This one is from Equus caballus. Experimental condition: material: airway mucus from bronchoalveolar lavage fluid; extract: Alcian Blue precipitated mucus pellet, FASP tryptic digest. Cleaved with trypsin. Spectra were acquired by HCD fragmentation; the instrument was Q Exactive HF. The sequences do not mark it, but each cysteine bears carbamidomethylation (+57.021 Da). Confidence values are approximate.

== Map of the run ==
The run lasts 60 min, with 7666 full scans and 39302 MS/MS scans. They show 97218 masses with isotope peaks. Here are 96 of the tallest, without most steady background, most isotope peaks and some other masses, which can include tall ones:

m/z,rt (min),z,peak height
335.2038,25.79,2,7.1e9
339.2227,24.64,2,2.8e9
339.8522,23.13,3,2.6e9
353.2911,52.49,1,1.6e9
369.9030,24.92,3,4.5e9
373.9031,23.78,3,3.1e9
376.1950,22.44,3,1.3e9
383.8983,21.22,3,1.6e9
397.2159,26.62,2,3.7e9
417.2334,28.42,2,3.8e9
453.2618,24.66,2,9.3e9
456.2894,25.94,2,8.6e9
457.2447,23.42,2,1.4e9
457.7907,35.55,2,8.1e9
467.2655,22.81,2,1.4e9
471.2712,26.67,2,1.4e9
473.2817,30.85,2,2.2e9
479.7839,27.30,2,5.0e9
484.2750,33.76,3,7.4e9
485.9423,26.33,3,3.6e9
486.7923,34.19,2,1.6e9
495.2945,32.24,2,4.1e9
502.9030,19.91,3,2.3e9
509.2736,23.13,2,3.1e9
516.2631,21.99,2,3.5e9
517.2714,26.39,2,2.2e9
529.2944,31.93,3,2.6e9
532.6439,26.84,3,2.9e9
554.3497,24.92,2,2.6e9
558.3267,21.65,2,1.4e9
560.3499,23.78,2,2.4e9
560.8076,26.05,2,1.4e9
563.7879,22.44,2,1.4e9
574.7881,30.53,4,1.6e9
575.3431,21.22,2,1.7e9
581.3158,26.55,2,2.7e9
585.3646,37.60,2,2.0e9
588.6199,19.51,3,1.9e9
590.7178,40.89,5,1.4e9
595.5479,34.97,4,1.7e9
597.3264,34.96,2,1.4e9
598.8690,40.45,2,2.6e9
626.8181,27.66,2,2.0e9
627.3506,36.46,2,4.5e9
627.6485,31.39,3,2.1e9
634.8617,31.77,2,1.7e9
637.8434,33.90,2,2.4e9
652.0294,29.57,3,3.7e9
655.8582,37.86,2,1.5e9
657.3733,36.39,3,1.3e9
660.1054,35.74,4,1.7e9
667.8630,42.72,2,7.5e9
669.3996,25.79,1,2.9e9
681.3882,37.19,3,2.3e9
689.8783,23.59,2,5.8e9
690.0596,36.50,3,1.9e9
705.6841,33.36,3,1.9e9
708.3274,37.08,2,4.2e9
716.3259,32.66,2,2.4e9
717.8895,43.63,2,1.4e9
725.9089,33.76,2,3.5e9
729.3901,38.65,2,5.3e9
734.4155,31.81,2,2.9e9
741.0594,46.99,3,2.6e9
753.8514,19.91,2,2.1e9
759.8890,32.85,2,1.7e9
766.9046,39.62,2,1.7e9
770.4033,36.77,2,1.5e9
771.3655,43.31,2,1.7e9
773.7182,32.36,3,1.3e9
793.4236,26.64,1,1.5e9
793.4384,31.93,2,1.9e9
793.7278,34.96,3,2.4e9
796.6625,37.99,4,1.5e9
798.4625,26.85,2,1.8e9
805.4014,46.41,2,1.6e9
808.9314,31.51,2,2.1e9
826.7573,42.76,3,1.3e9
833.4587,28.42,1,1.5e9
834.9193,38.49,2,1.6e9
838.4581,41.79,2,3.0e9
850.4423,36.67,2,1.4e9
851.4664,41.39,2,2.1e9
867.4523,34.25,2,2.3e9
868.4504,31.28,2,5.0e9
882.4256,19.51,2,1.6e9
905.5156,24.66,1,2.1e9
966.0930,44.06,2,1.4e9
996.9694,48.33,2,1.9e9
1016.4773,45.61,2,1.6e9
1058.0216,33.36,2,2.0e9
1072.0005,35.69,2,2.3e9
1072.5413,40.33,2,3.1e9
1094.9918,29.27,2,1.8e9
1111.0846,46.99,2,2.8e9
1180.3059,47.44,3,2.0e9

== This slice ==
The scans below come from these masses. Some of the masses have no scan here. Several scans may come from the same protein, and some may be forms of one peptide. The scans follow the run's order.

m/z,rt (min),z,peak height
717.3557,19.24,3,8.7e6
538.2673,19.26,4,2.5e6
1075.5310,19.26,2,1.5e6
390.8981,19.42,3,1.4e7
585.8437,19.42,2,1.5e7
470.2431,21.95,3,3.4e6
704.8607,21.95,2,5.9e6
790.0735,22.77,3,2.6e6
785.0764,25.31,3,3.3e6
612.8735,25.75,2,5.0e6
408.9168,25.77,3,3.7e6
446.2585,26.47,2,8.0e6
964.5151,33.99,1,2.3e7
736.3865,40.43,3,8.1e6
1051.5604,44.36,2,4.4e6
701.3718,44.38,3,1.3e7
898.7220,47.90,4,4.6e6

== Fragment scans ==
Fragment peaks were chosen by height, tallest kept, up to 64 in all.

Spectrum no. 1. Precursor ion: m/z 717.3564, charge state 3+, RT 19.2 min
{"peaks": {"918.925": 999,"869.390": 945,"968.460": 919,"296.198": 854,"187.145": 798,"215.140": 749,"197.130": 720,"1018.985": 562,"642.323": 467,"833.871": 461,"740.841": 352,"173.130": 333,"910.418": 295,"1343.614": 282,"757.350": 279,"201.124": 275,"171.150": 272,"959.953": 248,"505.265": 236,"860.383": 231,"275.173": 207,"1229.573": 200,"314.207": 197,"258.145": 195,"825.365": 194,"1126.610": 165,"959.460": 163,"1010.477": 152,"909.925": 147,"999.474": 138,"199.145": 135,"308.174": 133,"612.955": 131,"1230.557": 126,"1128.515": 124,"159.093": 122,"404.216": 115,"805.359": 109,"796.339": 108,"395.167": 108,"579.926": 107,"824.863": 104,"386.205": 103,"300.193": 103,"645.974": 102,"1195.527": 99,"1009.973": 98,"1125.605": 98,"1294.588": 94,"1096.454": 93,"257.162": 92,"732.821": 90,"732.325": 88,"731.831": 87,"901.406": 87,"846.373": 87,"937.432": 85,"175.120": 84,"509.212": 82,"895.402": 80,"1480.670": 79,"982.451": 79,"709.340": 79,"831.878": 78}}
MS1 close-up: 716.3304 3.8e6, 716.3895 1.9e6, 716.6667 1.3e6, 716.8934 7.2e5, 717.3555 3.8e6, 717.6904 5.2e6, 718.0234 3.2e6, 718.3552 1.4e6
Identified fragments: 918.925: y16²⁺, 869.390: y15²⁺, 968.460: y17²⁺, 296.198: b3-H2O, 187.145: a2, 215.140: b2, 197.130: b2-H2O, 1018.985: y18²⁺, 642.323: y5, 833.871: y14²⁺, 740.841: y12²⁺, 173.130: TV-CO internal, 910.418: y16-NH3²⁺, 1343.614: y11, 757.350: y6, 201.124: TV internal, 171.150: VV-CO internal, 959.953: y17-NH3²⁺, 505.265: y4, 860.383: y15-H2O²⁺, 275.173: y2, 1229.573: y10, 314.207: b3, 258.145: y2-NH3, 825.365: y14-NH3²⁺, 959.460: y17-H2O²⁺, 1010.477: y18-NH3²⁺, 909.925: y16-H2O²⁺, 999.474: y8, 199.145: VV internal, 612.955: y16³⁺, 1128.515: y9, 404.216: y3, 805.359: y13²⁺, 395.167: AGEH internal, 824.863: y14-H2O²⁺, 386.205: y3-H2O, 300.193: TVV internal, 645.974: y17³⁺, 1009.973: y18-H2O²⁺, 257.162: y2-H2O, 732.821: y12-NH3²⁺+i, 732.325: y12-NH3²⁺, 731.831: y12-H2O²⁺, 1480.670: y12, 982.451: y8-NH3
Call: ITVVAGEHNTEEIDHTEQK (99%)
Source protein: Coagulation factor IX (F9, F6RFT9)

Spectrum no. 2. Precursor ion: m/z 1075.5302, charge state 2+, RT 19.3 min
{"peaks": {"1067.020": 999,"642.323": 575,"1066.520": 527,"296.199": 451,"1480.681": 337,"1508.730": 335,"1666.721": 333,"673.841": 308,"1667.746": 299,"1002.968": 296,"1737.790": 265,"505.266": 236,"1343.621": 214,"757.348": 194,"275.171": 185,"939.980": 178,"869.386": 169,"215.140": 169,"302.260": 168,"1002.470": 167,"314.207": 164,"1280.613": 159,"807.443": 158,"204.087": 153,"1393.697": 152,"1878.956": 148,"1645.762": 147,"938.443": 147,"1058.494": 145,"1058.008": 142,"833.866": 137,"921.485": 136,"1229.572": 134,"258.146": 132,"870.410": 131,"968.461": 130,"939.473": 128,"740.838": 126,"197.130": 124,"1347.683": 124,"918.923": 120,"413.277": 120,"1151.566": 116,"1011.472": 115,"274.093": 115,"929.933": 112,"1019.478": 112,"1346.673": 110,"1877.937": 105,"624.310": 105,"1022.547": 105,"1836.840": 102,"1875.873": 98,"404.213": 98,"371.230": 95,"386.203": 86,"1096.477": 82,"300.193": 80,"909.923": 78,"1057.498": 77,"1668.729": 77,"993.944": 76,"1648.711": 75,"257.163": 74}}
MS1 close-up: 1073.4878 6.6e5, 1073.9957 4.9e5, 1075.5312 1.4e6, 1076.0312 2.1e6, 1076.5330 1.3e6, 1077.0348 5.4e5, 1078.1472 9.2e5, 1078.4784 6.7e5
The same neutral mass as scan 1, at another charge and at about the same time. The peaks in common include that scan's y10, y11, y12, y12²⁺, y14²⁺, y15²⁺, y16²⁺ and y17²⁺.
Identified fragments: 1067.020: prec-NH3²⁺, 642.323: y5, 1066.520: prec-H2O²⁺, 296.199: b3-H2O, 1480.681: y12, 1508.730: b14, 1666.721: y14, 1002.968: b18²⁺+i, 1737.790: y15, 505.266: y4, 1343.621: y11, 757.348: y6, 275.171: y2, 869.386: y15²⁺, 215.140: b2, 1002.470: b18²⁺, 314.207: b3, 1280.613: b12, 807.443: b8, 1393.697: b13, 1645.762: b15, 938.443: b17²⁺, 833.866: y14²⁺, 921.485: b9, 1229.572: y10, 258.146: y2-NH3, 968.461: y17²⁺, 740.838: y12²⁺, 197.130: b2-H2O, 918.923: y16²⁺, 413.277: b4, 1151.566: b11, 929.933: b17-NH3²⁺, 624.310: y5-H2O, 1836.840: y16, 1875.873: b17, 404.213: y3, 371.230: TVVA internal, 386.203: y3-H2O, 300.193: TVV internal, 909.923: y16-H2O²⁺, 993.944: b18-NH3²⁺, 1648.711: y14-H2O, 257.163: y2-H2O
Call: ITVVAGEHNTEEIDHTEQK (99%)
Source protein: Coagulation factor IX (F9, F6RFT9)

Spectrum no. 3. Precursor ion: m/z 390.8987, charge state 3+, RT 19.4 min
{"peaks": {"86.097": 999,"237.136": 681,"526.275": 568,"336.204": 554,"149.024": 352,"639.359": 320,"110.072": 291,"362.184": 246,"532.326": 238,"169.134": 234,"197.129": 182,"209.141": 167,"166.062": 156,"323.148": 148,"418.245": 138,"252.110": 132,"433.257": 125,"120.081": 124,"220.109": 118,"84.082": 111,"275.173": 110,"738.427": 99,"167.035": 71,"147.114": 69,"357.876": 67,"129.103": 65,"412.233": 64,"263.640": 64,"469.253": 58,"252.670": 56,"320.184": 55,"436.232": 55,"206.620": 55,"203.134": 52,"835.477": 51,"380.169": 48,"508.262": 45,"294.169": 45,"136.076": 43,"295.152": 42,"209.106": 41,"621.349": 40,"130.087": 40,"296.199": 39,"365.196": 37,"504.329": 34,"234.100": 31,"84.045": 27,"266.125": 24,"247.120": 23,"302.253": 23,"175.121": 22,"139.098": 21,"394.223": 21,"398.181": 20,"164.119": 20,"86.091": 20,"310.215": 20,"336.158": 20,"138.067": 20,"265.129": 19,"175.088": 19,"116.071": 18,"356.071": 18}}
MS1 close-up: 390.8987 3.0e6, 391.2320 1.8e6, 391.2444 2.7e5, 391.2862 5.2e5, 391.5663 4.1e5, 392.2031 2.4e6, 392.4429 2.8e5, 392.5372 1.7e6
Identified fragments: 86.097: L/I immonium, 237.136: b2, 526.275: y6, 336.204: b3, 639.359: y7, 110.072: H immonium, 532.326: b5, 169.134: VP-CO internal, 197.129: VP internal, 209.141: a2, 323.148: GGHA internal, 418.245: y9²⁺, 252.110: GGH internal, 433.257: b4, 84.082: K-NH3 immonium, 275.173: y3, 738.427: y8, 147.114: y1, 357.876: y11³⁺, 129.103: y1-H2O, 412.233: y4, 263.640: y6²⁺, 469.253: y5, 320.184: y7²⁺, 206.620: y4²⁺, 835.477: y9, 209.106: HA internal, 130.087: y1-NH3, 296.199: VPV internal, 365.196: IGGH internal, 504.329: a5, 266.125: GHA internal, 394.223: y4-H2O, 310.215: PVI internal
Call: VHVPVIGGHAGK (99%)
Source protein: Malate dehydrogenase (MDH2, F6TYW4)

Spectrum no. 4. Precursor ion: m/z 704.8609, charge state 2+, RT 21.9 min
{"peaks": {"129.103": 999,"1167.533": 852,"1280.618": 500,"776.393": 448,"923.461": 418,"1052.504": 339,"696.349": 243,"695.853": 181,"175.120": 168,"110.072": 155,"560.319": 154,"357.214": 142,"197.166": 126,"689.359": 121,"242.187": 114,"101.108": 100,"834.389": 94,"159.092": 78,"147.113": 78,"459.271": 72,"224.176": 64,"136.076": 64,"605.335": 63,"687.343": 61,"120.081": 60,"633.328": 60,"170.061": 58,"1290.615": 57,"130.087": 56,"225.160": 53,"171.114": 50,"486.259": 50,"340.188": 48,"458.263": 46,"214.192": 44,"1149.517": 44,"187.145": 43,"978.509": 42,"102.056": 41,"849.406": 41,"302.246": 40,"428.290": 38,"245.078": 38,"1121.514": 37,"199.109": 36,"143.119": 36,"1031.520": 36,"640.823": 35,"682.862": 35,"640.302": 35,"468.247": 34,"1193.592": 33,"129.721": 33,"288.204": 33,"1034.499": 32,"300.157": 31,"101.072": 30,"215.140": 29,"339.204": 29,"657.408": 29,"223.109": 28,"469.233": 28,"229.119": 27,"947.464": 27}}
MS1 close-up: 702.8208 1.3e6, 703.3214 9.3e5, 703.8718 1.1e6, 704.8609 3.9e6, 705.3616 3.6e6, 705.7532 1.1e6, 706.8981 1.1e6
Identified fragments: 1167.533: y10, 1280.618: y11, 776.393: y7, 923.461: y8, 1052.504: y9, 696.349: prec-NH3²⁺, 695.853: prec-H2O²⁺, 175.120: y1, 560.319: y5, 357.214: b3, 689.359: y6, 242.187: b2, 101.108: a1, 459.271: y4, 224.176: b2-H2O, 605.335: a5, 120.081: F immonium, 633.328: b5, 225.160: b2-NH3, 486.259: b4, 340.188: b3-NH3, 458.263: a4, 214.192: a2, 1149.517: y10-H2O, 102.056: E immonium, 849.406: b7, 245.078: DE internal, 1121.514: b10, 468.247: b4-H2O, 288.204: y2, 1034.499: y9-H2O, 339.204: b3-H2O, 469.233: b4-NH3, 229.119: LD internal
Call: KLDEFSETGNIR (99%)
Source protein: Scavenger receptor class B member 2 (SCARB2, A0A3Q2LUF6)

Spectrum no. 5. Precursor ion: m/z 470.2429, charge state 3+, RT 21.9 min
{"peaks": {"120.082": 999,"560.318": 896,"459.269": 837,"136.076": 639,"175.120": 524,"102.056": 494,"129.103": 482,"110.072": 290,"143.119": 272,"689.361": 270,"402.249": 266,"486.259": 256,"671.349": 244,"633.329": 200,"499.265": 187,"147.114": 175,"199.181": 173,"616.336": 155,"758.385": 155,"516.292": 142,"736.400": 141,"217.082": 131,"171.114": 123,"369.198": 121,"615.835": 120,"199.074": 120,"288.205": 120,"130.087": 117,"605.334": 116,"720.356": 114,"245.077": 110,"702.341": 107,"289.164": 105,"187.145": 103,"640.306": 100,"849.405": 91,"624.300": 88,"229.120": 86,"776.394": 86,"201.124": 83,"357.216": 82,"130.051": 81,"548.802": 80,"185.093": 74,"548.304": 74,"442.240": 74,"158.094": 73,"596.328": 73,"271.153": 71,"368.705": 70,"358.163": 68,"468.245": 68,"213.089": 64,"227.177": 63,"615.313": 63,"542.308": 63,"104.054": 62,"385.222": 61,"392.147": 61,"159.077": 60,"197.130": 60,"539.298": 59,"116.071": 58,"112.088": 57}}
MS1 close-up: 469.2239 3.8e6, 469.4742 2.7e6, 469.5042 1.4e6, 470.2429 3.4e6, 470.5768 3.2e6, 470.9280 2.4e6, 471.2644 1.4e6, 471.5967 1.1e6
Same neutral mass as scan 4, in a different charge state and at about the same time. Recurring here: that scan's b5, b7, y1, y2, y4, y5, y6 and y7.
Identified fragments: 120.082: F immonium, 560.318: y5, 459.269: y4, 175.120: y1, 102.056: E immonium, 689.361: y6, 402.249: y3, 486.259: b4, 671.349: y6-H2O, 633.329: b5, 758.385: y7-H2O, 217.082: SE internal, 199.074: SE-H2O internal, 288.205: y2, 605.334: a5, 720.356: b6, 245.077: DE internal, 849.405: b7, 229.120: LD internal, 776.394: y7, 201.124: LD-CO internal, 357.216: b3, 442.240: y4-NH3, 158.094: y1-NH3, 358.163: LDE internal, 468.245: b4-H2O, 615.313: b5-H2O, 542.308: y5-H2O, 385.222: y3-NH3, 392.147: DEF internal, 159.077: TG internal, 112.088: R-NH3 immonium
Call: KLDEFSETGNIR (99%)
Source protein: Scavenger receptor class B member 2 (SCARB2, A0A3Q2LUF6)

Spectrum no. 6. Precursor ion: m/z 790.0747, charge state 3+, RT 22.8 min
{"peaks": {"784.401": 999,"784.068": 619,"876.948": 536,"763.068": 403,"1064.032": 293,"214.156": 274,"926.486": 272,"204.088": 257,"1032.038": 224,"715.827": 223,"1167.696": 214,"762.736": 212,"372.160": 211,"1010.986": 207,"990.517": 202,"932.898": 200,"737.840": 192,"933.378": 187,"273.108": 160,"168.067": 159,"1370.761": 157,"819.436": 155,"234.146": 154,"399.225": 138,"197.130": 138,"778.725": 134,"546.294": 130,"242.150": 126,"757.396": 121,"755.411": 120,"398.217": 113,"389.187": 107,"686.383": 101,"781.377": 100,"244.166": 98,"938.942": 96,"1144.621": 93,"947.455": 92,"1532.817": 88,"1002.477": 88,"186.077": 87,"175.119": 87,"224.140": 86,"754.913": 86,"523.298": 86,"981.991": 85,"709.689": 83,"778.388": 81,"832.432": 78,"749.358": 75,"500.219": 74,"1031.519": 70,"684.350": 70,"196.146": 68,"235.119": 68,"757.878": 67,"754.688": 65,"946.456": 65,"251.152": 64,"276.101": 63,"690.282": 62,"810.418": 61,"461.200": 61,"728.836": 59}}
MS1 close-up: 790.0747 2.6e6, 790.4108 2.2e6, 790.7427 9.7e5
Identified fragments: 784.401: prec-NH3³⁺, 784.068: prec-H2O³⁺, 876.948: y15²⁺, 1064.032: y18²⁺, 214.156: a2, 926.486: y16²⁺, 1032.038: y18-CH4SO²⁺, 372.160: b3-NH3, 990.517: y17²⁺, 819.436: y14²⁺, 234.146: y2, 242.150: b2, 755.411: y13²⁺+i, 389.187: b3, 686.383: y12²⁺, 938.942: b16-NH3²⁺, 1144.621: y10, 947.455: b16²⁺, 1002.477: b17-H2O²⁺, 224.140: b2-H2O, 754.913: y13²⁺, 981.991: y17-NH3²⁺, 709.689: y18³⁺, 500.219: b4-NH3, 276.101: M(ox)Q internal, 810.418: y14-H2O²⁺
Call: QIM(ox)QVDEHARPQTTLEQLSK (99%)
Source protein: Mitochondrial 3-ketoacyl-CoA thiolase-like protein (ACAA2, K9K2H8)

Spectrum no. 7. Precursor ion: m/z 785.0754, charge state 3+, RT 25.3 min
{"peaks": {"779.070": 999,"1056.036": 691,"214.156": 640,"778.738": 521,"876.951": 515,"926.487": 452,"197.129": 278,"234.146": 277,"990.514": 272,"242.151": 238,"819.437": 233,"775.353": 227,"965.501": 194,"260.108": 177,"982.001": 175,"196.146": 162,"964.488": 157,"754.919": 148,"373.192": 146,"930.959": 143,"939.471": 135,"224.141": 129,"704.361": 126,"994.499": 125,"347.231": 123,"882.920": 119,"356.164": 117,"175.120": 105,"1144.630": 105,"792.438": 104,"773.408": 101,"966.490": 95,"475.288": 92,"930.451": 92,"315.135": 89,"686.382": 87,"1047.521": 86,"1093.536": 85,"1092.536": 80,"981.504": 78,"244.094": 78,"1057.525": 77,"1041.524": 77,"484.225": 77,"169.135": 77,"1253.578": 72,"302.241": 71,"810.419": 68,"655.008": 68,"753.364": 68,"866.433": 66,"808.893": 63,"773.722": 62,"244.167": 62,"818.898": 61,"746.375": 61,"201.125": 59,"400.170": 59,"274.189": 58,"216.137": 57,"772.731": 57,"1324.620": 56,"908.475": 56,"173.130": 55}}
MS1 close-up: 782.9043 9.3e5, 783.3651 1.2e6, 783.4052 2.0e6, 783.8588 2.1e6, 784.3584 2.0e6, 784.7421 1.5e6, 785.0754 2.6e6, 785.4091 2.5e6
Identified fragments: 779.070: prec-NH3³⁺, 1056.036: y18²⁺, 214.156: a2, 778.738: prec-H2O³⁺, 876.951: y15²⁺, 926.487: y16²⁺, 234.146: y2, 990.514: y17²⁺, 242.151: b2, 819.437: y14²⁺, 260.108: MQ internal, 982.001: y17-NH3²⁺, 754.919: y13²⁺, 373.192: b3, 930.959: b16-NH3²⁺, 939.471: b16²⁺, 224.141: b2-H2O, 704.361: y18³⁺, 994.499: b17-H2O²⁺, 347.231: y3, 356.164: b3-NH3, 1144.630: y10, 475.288: y4, 686.382: y12²⁺, 1047.521: y18-NH3²⁺, 981.504: y17-H2O²⁺, 484.225: b4-NH3, 866.433: b15-NH3²⁺, 201.125: LS internal, 216.137: y2-H2O, 173.130: LS-CO internal
Call: QIMQVDEHARPQTTLEQLSK at M+1 (99%)
Source protein: Mitochondrial 3-ketoacyl-CoA thiolase-like protein (ACAA2, K9K2H8)

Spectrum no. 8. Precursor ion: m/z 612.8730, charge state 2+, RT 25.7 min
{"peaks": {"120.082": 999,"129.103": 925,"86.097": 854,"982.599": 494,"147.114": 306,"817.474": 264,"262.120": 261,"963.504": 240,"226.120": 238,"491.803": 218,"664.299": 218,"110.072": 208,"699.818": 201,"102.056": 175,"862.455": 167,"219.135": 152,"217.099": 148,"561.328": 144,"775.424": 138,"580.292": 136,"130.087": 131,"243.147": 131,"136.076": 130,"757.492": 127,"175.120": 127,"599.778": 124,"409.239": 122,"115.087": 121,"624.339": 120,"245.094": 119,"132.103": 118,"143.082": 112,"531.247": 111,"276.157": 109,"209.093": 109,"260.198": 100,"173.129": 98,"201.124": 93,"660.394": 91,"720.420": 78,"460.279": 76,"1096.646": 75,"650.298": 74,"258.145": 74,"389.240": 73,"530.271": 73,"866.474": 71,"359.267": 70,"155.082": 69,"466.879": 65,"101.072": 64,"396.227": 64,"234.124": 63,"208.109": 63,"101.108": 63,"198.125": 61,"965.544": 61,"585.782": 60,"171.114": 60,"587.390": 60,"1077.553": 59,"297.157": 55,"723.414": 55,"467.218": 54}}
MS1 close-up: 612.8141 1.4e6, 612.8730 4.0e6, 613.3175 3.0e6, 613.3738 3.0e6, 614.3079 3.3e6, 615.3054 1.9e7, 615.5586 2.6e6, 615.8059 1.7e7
Identified fragments: 129.103: y1-H2O, 86.097: L/I immonium, 982.599: y9, 147.114: y1, 226.120: b2-NH3, 491.803: y9²⁺, 130.087: y1-NH3, 243.147: b2, 757.492: y7, 624.339: PQAVLD internal, 260.198: y2, 1096.646: y10, 866.474: b8, 359.267: y3, 101.072: Q immonium, 396.227: PQAV internal, 101.108: a1, 965.544: b9, 297.157: PQA internal
Call: KNPQAVLDVLK (99%)
Source protein: non-specific serine/threonine protein kinase (PAK2, F6W0E0)
Looks chimeric with: FNTSDVTAIEK (2+, m/z 612.81): 262.120: b2, 276.157: y2, 389.240: y3, 460.279: y4, 561.328: y5, 660.394: y6, 664.299: b6, 775.424: y7, 862.455: y8, 963.504: y9, 1077.553: y10

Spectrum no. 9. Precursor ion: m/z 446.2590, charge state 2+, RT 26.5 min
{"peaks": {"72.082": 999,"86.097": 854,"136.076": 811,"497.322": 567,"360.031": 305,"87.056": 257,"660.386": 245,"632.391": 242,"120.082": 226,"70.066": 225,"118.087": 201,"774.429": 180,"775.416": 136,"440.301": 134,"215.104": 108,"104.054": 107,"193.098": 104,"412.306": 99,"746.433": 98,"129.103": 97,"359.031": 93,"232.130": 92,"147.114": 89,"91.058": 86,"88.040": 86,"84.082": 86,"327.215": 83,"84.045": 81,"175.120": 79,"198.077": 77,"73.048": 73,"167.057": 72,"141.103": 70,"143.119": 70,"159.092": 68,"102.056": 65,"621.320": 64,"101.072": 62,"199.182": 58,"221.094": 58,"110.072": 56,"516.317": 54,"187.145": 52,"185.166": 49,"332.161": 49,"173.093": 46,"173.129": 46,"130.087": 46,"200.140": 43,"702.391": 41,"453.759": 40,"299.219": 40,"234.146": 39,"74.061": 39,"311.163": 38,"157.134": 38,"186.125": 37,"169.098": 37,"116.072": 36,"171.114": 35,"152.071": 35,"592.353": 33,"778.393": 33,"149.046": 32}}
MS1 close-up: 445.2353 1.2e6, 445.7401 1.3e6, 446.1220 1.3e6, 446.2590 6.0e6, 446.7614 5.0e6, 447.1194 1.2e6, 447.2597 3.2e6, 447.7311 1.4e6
Identified fragments: 72.082: V immonium, 86.097: L/I immonium, 136.076: Y immonium, 497.322: b5, 87.056: N immonium, 660.386: b6, 632.391: a6, 118.087: y1, 774.429: b7, 440.301: b4, 215.104: y2-NH3, 193.098: GY-CO internal, 412.306: a4, 746.433: a7, 232.130: y2, 327.215: b3, 143.119: GI-CO internal, 221.094: GY internal, 299.219: a3, 171.114: GI internal
Call: RGIIGYNV (98%)
Source protein: ATP synthase subunit (F7BYD1)

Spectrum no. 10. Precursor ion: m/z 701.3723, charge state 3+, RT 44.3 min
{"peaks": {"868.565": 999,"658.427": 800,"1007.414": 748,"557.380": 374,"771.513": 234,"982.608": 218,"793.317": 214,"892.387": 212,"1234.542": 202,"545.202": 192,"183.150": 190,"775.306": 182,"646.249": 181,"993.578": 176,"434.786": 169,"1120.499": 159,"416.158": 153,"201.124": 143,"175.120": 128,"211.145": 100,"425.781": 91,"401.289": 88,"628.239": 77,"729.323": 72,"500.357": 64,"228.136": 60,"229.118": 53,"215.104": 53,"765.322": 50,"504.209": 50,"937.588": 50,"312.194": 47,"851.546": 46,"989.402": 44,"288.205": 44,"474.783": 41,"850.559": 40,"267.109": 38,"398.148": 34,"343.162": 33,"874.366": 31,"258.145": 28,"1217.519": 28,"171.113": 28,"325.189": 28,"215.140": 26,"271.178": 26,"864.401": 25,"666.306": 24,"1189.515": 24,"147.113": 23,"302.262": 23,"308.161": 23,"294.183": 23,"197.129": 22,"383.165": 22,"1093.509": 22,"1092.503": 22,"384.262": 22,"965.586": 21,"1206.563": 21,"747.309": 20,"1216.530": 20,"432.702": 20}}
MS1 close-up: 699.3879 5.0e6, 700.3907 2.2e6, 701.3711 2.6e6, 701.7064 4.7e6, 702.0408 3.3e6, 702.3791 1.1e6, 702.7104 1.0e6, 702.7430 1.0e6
Identified fragments: 868.565: y8, 658.427: y6, 1007.414: b8, 557.380: y5, 771.513: y7, 982.608: y9, 793.317: b6, 892.387: b7, 1234.542: b10, 545.202: b4, 183.150: PL-CO internal, 775.306: b6-H2O, 646.249: b5, 434.786: y8²⁺, 1120.499: b9, 416.158: b3, 201.124: DI-CO internal, 175.120: y1, 211.145: PL internal, 425.781: y8-H2O²⁺, 401.289: y3, 628.239: b5-H2O, 500.357: y4, 228.136: IN internal, 229.118: DI internal, 215.104: VD internal, 765.322: a6, 504.209: b8²⁺, 312.194: PLT internal, 851.546: y8-NH3, 989.402: b8-H2O, 288.205: y2, 850.559: y8-H2O, 267.109: HE internal, 398.148: b3-H2O, 343.162: DIN internal, 258.145: TGV internal, 1217.519: b10-NH3, 325.189: INP internal, 215.140: LT internal, 271.178: y2-NH3, 666.306: b11²⁺, 294.183: PLT-H2O internal, 197.129: LT-H2O internal, 1093.509: a9+i, 1092.503: a9, 384.262: y3-NH3, 965.586: y9-NH3, 1216.530: b10-H2O
Call: DYHETFVDINPLTGVILR (99%)
Source protein: Scavenger receptor class B member 2 (SCARB2, A0A3Q2LUF6)

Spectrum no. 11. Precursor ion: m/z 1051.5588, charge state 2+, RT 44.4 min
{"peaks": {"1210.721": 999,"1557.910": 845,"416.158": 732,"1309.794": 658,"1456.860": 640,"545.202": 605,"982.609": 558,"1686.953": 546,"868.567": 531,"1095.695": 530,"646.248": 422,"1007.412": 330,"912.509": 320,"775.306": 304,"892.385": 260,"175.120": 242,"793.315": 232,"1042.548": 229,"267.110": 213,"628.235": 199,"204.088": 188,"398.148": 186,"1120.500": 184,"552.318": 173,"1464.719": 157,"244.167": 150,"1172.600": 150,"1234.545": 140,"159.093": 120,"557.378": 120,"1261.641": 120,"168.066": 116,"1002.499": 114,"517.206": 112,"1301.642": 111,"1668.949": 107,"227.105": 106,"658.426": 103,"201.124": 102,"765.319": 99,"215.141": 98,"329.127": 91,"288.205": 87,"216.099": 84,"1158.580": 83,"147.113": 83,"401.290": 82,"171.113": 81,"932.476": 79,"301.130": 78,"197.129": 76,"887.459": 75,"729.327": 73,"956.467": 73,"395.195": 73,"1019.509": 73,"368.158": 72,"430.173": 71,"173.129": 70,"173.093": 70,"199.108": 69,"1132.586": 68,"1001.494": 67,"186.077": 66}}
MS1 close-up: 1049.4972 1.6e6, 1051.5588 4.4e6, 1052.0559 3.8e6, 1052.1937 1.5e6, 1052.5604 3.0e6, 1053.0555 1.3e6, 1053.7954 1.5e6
The same neutral mass as scan 10, at another charge and at about the same time. Shared peaks include that scan's b10, y1, y2, y3, y5, y6, y8 and y9.
Identified fragments: 1210.721: y11, 1557.910: y14, 416.158: b3, 1309.794: y12, 1456.860: y13, 545.202: b4, 982.609: y9, 1686.953: y15, 868.567: y8, 1095.695: y10, 646.248: b5, 1007.412: b8, 912.509: y16²⁺, 775.306: b6-H2O, 892.385: b7, 175.120: y1, 793.315: b6, 1042.548: prec-H2O²⁺, 267.110: HE internal, 628.235: b5-H2O, 398.148: b3-H2O, 1120.500: b9, 1234.545: b10, 557.378: y5, 517.206: a4, 1668.949: y15-H2O, 658.426: y6, 215.141: LT internal, 288.205: y2, 401.290: y3, 301.130: YH internal, 197.129: LT-H2O internal, 368.158: HET internal, 430.173: YHE internal
Call: DYHETFVDINPLTGVILR (99%)
Source protein: Scavenger receptor class B member 2 (SCARB2, A0A3Q2LUF6)

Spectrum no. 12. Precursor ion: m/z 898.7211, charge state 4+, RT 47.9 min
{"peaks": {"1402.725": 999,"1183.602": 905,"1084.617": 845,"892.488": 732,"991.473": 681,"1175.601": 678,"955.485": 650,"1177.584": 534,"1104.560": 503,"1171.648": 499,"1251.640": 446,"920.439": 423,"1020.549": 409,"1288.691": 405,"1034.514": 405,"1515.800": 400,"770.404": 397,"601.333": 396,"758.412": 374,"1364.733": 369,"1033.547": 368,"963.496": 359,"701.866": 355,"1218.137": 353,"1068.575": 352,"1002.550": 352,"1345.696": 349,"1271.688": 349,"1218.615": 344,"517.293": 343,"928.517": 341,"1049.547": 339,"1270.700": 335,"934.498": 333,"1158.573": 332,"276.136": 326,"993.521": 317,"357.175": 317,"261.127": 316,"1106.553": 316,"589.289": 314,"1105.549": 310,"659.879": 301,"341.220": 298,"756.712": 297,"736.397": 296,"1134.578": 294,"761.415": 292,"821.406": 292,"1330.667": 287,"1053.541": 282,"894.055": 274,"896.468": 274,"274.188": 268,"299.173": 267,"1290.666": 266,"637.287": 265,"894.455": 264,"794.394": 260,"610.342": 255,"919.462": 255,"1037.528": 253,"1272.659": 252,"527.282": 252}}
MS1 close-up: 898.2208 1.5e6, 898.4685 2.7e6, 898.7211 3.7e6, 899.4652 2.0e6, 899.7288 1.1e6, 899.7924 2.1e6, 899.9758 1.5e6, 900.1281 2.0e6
Identified fragments: 1402.725: y13, 1183.602: b11, 991.473: y8, 1175.601: y10, 955.485: b9, 1104.560: y9, 920.439: y7, 1288.691: y11, 1515.800: y14, 770.404: b7, 758.412: y14²⁺, 701.866: y13²⁺, 1068.575: b10, 1345.696: y12, 928.517: y17²⁺, 1158.573: y10-NH3, 993.521: y18-NH3²⁺, 341.220: LNL internal, 1330.667: b12, 299.173: LNA internal, 794.394: b14²⁺
Call: KLDLNADGQLDFQEFLNLIGGLAIACHESFLK at M+2 (85%)
Source protein: Protein S100 (S100A11, F7BND9)

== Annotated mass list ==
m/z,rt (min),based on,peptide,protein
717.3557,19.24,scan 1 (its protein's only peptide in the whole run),ITVVAGEHNTEEIDHTEQK,Coagulation factor IX (F6RFT9) (rests on one peptide)
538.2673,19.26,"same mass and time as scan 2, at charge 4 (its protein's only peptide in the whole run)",ITVVAGEHNTEEIDHTEQK,Coagulation factor IX (F6RFT9) (rests on one peptide)
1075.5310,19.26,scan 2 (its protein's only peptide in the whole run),ITVVAGEHNTEEIDHTEQK,Coagulation factor IX (F6RFT9) (rests on one peptide)
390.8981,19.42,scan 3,VHVPVIGGHAGK,MDH2
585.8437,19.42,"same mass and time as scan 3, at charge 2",VHVPVIGGHAGK,MDH2
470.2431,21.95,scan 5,KLDEFSETGNIR,SCARB2
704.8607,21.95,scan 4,KLDEFSETGNIR,SCARB2
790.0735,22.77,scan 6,QIM(ox)QVDEHARPQTTLEQLSK,ACAA2
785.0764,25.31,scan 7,QIMQVDEHARPQTTLEQLSK at M+1,ACAA2
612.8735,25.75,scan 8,KNPQAVLDVLK,PAK2
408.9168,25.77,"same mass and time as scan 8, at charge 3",KNPQAVLDVLK,PAK2
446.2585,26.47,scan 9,RGIIGYNV,ATP synthase subunit (F7BYD1)
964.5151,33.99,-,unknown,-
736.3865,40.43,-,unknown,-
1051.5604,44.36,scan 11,DYHETFVDINPLTGVILR,SCARB2
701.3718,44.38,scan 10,DYHETFVDINPLTGVILR,SCARB2
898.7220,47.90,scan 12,KLDLNADGQLDFQEFLNLIGGLAIACHESFLK at M+2,S100A11

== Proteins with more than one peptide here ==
- Scans 4, 5, 10 and 11: 2 peptides of Scavenger receptor class B member 2 (SCARB2, A0A3Q2LUF6). These scans cover residues 360-377 and 390-401 of its 480 residues.